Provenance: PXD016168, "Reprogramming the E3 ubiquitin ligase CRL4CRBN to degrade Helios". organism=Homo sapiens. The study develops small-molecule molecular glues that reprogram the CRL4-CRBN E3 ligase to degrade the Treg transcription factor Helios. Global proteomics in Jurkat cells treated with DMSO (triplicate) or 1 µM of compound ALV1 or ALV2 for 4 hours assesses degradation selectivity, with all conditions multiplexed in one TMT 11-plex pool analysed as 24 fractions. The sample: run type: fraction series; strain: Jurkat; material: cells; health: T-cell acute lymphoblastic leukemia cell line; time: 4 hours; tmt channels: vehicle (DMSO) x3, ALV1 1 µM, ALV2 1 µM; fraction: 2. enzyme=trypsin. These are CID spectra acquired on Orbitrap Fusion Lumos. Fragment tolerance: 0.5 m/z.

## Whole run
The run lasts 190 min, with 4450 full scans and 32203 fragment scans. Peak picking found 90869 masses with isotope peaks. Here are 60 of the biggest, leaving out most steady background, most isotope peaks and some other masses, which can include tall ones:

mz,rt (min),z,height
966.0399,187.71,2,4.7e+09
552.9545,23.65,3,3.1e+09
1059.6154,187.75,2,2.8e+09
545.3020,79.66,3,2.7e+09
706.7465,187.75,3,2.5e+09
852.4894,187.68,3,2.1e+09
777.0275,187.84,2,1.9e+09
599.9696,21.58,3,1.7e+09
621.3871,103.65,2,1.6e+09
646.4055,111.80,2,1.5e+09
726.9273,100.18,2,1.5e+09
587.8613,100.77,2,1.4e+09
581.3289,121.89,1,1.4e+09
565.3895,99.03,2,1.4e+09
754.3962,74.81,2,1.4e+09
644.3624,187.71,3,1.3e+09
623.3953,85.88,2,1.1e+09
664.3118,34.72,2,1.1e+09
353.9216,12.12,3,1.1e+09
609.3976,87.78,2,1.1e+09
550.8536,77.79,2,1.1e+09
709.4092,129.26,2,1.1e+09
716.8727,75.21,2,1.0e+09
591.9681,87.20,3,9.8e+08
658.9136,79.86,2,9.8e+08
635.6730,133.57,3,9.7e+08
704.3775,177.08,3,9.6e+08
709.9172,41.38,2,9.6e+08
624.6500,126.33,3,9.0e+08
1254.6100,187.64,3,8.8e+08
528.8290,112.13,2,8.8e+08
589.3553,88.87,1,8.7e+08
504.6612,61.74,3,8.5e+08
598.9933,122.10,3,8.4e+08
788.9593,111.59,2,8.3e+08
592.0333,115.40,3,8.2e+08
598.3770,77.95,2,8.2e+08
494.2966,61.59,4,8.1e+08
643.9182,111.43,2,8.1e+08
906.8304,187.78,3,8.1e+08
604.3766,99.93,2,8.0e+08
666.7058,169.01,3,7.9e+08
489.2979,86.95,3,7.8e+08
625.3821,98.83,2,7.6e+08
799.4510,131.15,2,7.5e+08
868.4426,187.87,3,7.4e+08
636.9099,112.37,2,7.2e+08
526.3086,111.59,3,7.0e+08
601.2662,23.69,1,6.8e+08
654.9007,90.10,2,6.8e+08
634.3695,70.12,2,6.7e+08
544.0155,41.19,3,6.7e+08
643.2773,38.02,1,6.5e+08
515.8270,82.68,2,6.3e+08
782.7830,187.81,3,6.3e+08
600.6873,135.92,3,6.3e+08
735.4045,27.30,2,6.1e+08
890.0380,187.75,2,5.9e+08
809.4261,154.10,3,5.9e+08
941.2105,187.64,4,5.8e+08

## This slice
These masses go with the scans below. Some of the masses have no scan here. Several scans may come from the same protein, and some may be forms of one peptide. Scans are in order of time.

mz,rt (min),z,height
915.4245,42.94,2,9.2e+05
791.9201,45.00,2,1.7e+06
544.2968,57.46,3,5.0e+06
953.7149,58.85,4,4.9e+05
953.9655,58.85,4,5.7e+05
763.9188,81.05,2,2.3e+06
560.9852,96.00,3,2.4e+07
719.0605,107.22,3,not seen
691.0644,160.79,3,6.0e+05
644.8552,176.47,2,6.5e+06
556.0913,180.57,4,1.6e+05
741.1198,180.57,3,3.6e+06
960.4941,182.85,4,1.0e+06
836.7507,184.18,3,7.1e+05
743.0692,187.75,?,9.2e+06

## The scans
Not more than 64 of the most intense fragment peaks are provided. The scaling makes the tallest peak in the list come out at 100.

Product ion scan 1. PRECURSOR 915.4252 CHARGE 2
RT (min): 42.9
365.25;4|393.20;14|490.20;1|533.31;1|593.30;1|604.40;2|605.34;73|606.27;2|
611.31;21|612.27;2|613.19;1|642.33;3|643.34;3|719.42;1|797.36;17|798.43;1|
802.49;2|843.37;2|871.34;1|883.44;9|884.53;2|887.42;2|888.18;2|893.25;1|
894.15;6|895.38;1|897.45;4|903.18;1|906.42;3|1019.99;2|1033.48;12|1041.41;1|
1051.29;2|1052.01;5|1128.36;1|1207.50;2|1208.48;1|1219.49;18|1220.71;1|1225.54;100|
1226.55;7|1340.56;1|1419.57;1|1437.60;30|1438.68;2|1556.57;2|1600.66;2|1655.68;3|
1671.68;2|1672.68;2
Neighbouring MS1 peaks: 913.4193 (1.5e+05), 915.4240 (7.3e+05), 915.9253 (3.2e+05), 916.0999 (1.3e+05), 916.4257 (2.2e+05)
Fragment matches: y5 611.31, y7 +AD 797.36, y11 1225.54, y13 +PD 1437.60, b1 +(+229.16)-Y 393.20, b3 +PD 605.34, b7 1033.48, b9 +AD 1219.49, b13 1655.68, y11-H2O 1207.50, y11-H2O^2 604.40, a1 365.25, parent-H2O^2 906.42, b3+i 606.27, y5+i 612.27, y7+i 798.43, y11+i 1226.55, y13+i 1438.68
Possible sequences:
1. (+229.16)-YPDPSEDADSSYVR - 0.99
Protein: Sprouty-related, EVH1 domain-containing protein 2 (SPRED2, Q7Z698)

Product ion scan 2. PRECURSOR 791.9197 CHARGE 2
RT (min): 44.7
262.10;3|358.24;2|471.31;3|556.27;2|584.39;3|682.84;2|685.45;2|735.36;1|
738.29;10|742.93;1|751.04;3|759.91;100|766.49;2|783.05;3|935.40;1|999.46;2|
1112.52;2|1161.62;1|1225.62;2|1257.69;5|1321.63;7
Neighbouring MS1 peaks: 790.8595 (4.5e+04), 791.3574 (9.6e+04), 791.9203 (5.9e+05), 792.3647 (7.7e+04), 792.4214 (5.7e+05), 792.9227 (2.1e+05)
Fragment matches: y2 +SR 262.10, y9 999.46, y10 +I 1112.52, y11 +L 1225.62, b1 +(+229.16)-Q 358.24, b2 +L 471.31, b3 +I 584.39, b4 +T 685.45, b10 1321.63, b5-H2O 766.49, parent-H2O^2 783.05
Possible sequences:
1. (+229.16)-QLITVTM(+15.99)SSDSR - 0.90
Protein: Pyruvate dehydrogenase protein X component, mitochondrial (PDHX, O00330)

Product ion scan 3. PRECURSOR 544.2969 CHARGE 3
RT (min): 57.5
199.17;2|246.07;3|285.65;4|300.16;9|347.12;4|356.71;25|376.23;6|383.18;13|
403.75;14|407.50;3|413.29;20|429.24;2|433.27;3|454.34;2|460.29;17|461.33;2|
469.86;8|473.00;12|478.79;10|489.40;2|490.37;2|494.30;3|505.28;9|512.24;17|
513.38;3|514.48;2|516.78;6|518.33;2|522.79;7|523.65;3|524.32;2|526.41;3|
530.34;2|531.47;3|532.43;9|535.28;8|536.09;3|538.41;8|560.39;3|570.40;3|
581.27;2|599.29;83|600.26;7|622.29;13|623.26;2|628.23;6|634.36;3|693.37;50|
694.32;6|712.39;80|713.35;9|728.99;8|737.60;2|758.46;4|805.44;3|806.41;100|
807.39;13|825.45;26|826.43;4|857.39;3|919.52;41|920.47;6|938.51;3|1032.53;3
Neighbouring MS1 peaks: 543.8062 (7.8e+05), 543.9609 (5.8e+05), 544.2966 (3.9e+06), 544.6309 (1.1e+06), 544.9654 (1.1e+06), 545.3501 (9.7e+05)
Fragment matches: y2 +AR 246.07, y3 +H 383.18, y4 +E 512.24, y5 +S 599.29, y5^2 300.16, y6 +I 712.39, y6^2 356.71, y7 +I 825.45, y7^2 413.29, y8 +L 938.51, y8^2 469.86, y9^2 +A 505.28, b3 +(+229.16)-YND 622.29, b5 +AL 806.41, b5^2 403.75, b6 +I 919.52, b6^2 460.29, b7 +I 1032.53, b7^2 516.78, b8^2 +S 560.39, b11^2 +EHA 728.99, y4-H2O 494.30, y5-H2O 581.27, b4 or b10^2 693.37, parent-H2O^3 538.41, y4+i 513.38, y5+i 600.26, b3+i 623.26, y6+i 713.35, b5+i 807.39, y7+i 826.43, b6+i 920.47
Possible sequences:
1. (+229.16)-YNDALIISEHAR - 0.99
Protein: Antiviral innate immune response receptor RIG-I (RIGI, O95786)

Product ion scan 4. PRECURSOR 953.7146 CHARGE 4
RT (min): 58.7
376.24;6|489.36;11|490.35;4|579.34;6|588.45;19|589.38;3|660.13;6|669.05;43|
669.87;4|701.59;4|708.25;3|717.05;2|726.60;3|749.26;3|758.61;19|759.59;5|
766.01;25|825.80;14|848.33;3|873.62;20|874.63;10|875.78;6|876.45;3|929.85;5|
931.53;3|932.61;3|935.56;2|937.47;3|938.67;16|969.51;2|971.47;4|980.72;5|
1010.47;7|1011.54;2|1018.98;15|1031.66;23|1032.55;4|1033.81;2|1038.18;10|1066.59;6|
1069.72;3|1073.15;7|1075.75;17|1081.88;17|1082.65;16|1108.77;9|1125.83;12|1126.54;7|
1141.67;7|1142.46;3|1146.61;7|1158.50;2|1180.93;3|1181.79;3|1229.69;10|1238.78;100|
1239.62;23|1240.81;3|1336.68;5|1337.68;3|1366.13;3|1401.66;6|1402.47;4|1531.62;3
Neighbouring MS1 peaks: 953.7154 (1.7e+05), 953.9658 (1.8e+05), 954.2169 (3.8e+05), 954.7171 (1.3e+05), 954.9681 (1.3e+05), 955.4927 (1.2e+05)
Fragment matches: y1 +K(+229.16) 376.24, y2 +I 489.36, y3 +V 588.45, y4 +I 701.59, y5 +G 758.61, y6 +D 873.62, y11 1336.68, y11^2 669.05, y14^2 +PTD 825.80, y18^2 1033.81, b8 1158.50, b11^2 +QED 766.01, b14^2 +SEE 938.67, b16^2 +GE 1031.66, b19^2 +TPT 1180.93, b20^2 +D 1238.78, b23^2 +PSA 1366.13, b24^2 +A 1401.66, b26^3 +HD 1018.98, b27^3 +G 1038.18, b28^3 +I 1075.75, b29^3 +V 1108.77, b20-H2O^2 1229.69, b17^2 or y8 1081.88, y2+i 490.35, y3+i 589.38, y5+i 759.59, y6+i 874.63, y11+i 1337.68
Possible sequences:
1. (+229.16)-GERPTMQEQEDSEEGETPTDPSAAHDGIVIK(+229.16) - 0.99
Protein: Zinc finger protein 777 (ZNF777, Q9ULD5)

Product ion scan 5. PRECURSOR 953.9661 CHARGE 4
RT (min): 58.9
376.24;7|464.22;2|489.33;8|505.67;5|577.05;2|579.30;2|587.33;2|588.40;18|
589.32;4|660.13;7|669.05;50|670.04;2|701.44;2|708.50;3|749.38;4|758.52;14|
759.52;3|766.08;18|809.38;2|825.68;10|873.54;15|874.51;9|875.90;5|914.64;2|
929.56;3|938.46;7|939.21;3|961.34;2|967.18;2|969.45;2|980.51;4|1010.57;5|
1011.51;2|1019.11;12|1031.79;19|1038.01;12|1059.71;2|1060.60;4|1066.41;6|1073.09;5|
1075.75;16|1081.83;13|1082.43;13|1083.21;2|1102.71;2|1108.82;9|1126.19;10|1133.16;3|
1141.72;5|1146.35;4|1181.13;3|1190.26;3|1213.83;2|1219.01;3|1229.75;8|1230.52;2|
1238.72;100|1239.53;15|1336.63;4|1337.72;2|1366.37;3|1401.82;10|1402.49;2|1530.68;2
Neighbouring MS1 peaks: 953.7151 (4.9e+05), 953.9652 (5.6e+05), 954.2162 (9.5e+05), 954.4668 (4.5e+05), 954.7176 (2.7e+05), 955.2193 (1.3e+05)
Fragment matches: y1 +K(+229.16) 376.24, y2 +I 489.33, y3 +V 588.40, y4 +I 701.44, y5 +G 758.52, y6 +D 873.54, y7 +H 1010.57, y11 1336.63, y11^2 669.05, y14^2 +PTD 825.68, y15^2 +T 875.90, y17^2 +GE 969.45, y20^2 +SEE 1141.72, b10^2 708.50, b11 +D 1530.68, b11^2 766.08, b14^2 +SEE 938.46, b17^2 +GET 1082.43, b19^2 +PT 1181.13, b20^2 +D 1238.72, b24^2 1401.82, b26^3 +HD 1019.11, b27^3 +G 1038.01, b28^3 +I 1075.75, b29^3 +V 1108.82, b17-H2O^2 1073.09, b20-H2O^2 1229.75, b16^2 or b27-H2O^3 1031.79, y3+i 589.32, y5+i 759.52, y6+i 874.51, y11+i 1337.72
Possible sequences:
1. (+229.16)-GERPTMQEQEDSEEGETPTDPSAAHDGIVIK(+229.16) with an M+1 precursor - 0.99
Protein: Zinc finger protein 777 (ZNF777, Q9ULD5)

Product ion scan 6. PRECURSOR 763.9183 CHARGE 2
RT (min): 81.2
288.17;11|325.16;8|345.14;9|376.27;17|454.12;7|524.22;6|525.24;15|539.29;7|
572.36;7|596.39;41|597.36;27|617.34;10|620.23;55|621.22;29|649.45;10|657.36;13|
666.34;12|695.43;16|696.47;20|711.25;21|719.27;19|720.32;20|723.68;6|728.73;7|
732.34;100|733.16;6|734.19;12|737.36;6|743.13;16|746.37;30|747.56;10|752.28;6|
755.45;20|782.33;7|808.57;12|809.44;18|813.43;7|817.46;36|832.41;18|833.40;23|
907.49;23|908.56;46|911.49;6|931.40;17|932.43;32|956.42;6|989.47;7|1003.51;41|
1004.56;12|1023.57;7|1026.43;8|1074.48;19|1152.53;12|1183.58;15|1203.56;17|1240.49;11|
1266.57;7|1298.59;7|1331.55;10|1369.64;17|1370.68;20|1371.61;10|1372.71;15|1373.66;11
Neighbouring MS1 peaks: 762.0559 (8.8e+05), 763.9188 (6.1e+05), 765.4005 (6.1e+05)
Fragment matches: y1 +K(+229.16) 376.27, y2 +Y 539.29, y3 +G 596.39, y4 +V 695.43, y5 +L 808.57, y6 +V 907.49, b1 +(+229.16)-D 345.14, b3 +C(+57.02)D 620.23, b4 +V 719.27, b5 +L 832.41, b6 +V 931.40, b3+i 621.22
Possible sequences:
1. (+229.16)-DC(+57.02)DVLVGYK(+229.16) - 0.99
Protein: Serine incorporator 3 (SERINC3, Q13530)

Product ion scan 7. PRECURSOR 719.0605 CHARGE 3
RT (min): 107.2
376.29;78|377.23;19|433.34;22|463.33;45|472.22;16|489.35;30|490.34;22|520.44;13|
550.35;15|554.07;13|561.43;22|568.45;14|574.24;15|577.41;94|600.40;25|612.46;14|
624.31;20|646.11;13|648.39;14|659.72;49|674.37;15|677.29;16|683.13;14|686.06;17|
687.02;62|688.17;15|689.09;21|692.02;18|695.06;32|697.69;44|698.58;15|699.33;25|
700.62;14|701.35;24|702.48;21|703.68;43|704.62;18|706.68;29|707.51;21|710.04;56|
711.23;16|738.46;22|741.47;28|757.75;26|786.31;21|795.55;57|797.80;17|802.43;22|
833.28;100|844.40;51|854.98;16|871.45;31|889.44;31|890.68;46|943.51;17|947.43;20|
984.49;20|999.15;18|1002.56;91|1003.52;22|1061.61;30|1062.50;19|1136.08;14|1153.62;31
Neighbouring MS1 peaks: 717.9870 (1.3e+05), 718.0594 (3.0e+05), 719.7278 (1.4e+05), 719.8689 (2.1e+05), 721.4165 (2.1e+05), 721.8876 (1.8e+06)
Fragment matches: y1 +K(+229.16) 376.29, y2 +S 463.33, y3 +H 600.40, y5 +DT(+27.99) 844.40, y6 +V 943.51, y6^2 472.22, y8 +PL 1153.62, y8^2 577.41, y10^2 +SL 677.29, b3 +(+229.16)-ETN 574.24, b5 +LD 802.43, b6 +S 889.44, b7 +L 1002.56, b8^2 +P 550.35, b14^2 890.68, b6-H2O 871.45, b7-H2O 984.49, y1+i 377.23, b7+i 1003.52
Possible sequences:
1. (+229.16)-ETNLDSLPLVDT(+27.99)HSK(+229.16) - 0.75
Protein: Vimentin (VIM, P08670), if the peptide is right

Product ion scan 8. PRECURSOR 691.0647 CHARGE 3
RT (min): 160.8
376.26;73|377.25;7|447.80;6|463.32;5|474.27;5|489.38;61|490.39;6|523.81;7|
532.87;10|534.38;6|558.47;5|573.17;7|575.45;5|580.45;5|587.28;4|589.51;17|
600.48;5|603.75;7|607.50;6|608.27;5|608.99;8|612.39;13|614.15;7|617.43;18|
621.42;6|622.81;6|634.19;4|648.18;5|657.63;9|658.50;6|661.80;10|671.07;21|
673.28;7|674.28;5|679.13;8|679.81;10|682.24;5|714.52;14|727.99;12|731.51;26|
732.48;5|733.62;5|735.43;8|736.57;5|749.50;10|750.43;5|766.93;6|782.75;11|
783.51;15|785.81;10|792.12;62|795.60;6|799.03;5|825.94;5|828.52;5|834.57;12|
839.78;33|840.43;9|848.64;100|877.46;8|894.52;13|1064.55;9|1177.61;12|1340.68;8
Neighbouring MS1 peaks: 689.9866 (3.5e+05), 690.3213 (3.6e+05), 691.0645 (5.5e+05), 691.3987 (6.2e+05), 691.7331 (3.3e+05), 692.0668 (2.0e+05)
Fragment matches: y1 +K(+229.16) 376.26, y2 +L 489.38, y3 +Q 617.43, y4 +N 731.51, y5 +Y 894.52, y5^2 447.80, y8^2 +SEL 612.39, y15^3 657.63, b7 749.50, b10 +VSE 1064.55, b10^2 532.87, b11 +L 1177.61, b11^2 589.51, b12 +Y 1340.68, b12^2 671.07, b13^2 +N 727.99, b14^2 +Q 792.12, b15^2 +L 848.64, y4-NH3 714.52, y5-NH3 877.46, b10-H2O^2 523.81, y9^2 or b12-H2O^2 661.80, y1+i 377.25, y2+i 490.39, b7+i 750.43
Possible sequences:
1. TLGHNLLVSELYNQLK(+229.16) - 0.99
Protein: Cullin-4A (CUL4A, Q13619)

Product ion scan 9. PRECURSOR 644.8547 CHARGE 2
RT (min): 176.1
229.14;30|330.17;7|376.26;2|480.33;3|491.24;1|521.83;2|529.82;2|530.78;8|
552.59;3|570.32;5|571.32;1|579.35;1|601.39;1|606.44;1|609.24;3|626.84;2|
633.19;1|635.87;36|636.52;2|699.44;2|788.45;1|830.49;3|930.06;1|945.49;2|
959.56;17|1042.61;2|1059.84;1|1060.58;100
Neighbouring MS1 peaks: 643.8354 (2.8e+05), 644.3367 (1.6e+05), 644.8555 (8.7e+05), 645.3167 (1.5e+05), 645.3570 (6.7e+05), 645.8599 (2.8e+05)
Fragment matches: y2 +PL 229.14, y3 +T 330.17, b4 699.44, b5 +M 830.49, b6 +E 959.56, b7 +T 1060.58, b7-H2O 1042.61, parent-H2O^2 635.87
Possible sequences:
1. (+229.16)-LLDQMETPL - 0.99
Protein: Cathepsin G (CTSG, P08311)

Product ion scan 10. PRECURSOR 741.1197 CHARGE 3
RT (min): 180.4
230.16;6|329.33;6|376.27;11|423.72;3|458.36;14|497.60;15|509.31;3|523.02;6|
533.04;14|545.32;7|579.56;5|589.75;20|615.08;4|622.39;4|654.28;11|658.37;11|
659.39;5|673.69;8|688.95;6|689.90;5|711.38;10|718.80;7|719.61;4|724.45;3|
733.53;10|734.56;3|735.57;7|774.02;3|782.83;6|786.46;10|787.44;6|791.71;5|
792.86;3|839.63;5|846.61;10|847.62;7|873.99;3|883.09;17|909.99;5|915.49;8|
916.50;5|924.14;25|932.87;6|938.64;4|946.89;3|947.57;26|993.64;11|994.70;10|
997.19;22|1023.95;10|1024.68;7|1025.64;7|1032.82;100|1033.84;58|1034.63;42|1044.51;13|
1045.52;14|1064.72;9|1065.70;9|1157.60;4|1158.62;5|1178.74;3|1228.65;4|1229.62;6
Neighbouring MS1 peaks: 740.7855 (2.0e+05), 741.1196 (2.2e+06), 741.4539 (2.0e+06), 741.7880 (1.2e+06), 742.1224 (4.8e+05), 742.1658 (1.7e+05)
Fragment matches: y1 +K(+229.16) 376.27, y2 +K(+229.16) 733.53, y3 +L 846.61, y4 +F 993.64, y4^2 497.60, y5 +A 1064.72, y5^2 533.04, y6^2 +I 589.75, y7^2 +E 654.28, b1 +(+229.16)-V 329.33, b3 +ES 545.32, b4 +L 658.37, b5 +Q 786.46, b6 +E 915.49, b7 +E 1044.51, b8 +I 1157.60, b9 +A 1228.65, b2 or b6^2 458.36, b4+i 659.39, y2+i 734.56, b5+i 787.44, y3+i 847.62, b6+i 916.50
Possible sequences:
1. (+229.16)-VESLQEEIAFLK(+229.16)K(+229.16) - 0.99
Protein: Vimentin (VIM, P08670)

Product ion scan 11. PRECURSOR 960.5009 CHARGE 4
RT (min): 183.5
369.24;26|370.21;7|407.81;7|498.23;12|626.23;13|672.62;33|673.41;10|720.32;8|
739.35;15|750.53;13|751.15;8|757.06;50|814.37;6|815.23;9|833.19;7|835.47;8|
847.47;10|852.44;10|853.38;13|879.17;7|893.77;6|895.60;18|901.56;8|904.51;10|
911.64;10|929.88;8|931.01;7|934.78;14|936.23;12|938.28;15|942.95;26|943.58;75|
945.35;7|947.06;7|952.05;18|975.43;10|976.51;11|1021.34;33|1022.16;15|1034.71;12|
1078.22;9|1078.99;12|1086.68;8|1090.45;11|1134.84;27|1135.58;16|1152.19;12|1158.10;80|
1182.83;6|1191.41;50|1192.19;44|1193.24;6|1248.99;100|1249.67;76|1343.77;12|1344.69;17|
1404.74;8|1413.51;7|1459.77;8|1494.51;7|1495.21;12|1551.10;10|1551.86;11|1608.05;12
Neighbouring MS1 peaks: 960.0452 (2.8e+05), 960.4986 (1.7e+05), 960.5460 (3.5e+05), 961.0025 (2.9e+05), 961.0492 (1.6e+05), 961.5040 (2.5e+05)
Fragment matches: y3 +PPR 369.24, y4 +E 498.23, y5 +Q 626.23, y6 +L 739.35, y7 +L 852.44, y12 1343.77, y12^2 672.62, b5^2 407.81, b11^2 750.53, b14^2 +QNE 936.23, b16^2 +AV 1021.34, b17^2 +N 1078.22, b18^2 +L 1134.84, b19^2 +L 1191.41, b20^2 +D 1248.99, b25^2 1494.51, b26^2 +L 1551.10, y7-NH3 835.47
Possible sequences:
1. (+229.16)-REDAITQQNTIQNEAVNLLDPGSSYLLQEPPR - 0.90
Protein: PRKC apoptosis WT1 regulator protein (PAWR, Q96IZ0)

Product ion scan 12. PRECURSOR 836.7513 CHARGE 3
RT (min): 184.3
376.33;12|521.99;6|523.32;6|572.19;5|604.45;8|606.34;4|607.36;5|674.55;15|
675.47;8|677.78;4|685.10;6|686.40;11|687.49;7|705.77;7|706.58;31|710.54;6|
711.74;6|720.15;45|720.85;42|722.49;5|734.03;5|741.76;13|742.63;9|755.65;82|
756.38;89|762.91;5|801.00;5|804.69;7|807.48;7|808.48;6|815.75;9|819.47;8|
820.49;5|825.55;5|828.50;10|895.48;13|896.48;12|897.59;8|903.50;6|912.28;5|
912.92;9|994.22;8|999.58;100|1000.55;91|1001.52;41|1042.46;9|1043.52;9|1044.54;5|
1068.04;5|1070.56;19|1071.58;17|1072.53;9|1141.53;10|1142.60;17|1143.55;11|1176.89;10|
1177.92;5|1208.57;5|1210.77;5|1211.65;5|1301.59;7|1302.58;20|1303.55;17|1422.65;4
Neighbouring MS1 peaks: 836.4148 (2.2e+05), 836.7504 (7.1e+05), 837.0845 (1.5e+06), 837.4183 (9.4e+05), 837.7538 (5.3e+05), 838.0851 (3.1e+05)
Fragment matches: y1 +K(+229.16) 376.33, y2 +F 523.32, y3 +Y 686.40, y6 +PSE 999.58, y7 +A 1070.56, y8^2 +H 604.45, y10^2 +VC(+57.02) 734.03, y11^2 +F 807.48, b5 895.48, b6 +F 1042.46, b7 +V 1141.53, b8 +C(+57.02) 1301.59, b9^2 +H 720.15, b10^2 +A 755.65
Possible sequences:
1. (+229.16)-MEYLEFVC(+57.02)HAPSEYFK(+229.16) - 0.99
Protein: GATA zinc finger domain-containing protein 1 (GATAD1, Q8WUU5)

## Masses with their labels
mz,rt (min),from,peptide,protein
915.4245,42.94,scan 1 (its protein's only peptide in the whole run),(+229.16)-YPDPSEDADSSYVR,SPRED2 (rests on one peptide)
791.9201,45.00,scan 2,(+229.16)-QLITVTM(+15.99)SSDSR,PDHX
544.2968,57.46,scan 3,(+229.16)-YNDALIISEHAR,RIGI
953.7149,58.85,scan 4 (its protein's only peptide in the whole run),(+229.16)-GERPTMQEQEDSEEGETPTDPSAAHDGIVIK(+229.16),ZNF777 (rests on one peptide)
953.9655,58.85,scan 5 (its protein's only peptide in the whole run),(+229.16)-GERPTMQEQEDSEEGETPTDPSAAHDGIVIK(+229.16) with an M+1 precursor,ZNF777 (rests on one peptide)
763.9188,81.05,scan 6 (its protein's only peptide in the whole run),(+229.16)-DC(+57.02)DVLVGYK(+229.16),SERINC3 (rests on one peptide)
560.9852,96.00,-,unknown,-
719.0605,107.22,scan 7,(+229.16)-ETNLDSLPLVDT(+27.99)HSK(+229.16) (uncertain),"VIM, if the peptide is right"
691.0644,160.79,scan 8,TLGHNLLVSELYNQLK(+229.16),CUL4A
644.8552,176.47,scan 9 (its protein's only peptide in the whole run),(+229.16)-LLDQMETPL,CTSG (rests on one peptide)
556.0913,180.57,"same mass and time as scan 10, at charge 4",(+229.16)-VESLQEEIAFLK(+229.16)K(+229.16),VIM
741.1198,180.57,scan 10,(+229.16)-VESLQEEIAFLK(+229.16)K(+229.16),VIM
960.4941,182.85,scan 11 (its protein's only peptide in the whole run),(+229.16)-REDAITQQNTIQNEAVNLLDPGSSYLLQEPPR,PAWR (rests on one peptide)
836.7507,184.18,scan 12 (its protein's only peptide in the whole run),(+229.16)-MEYLEFVC(+57.02)HAPSEYFK(+229.16),GATAD1 (rests on one peptide)
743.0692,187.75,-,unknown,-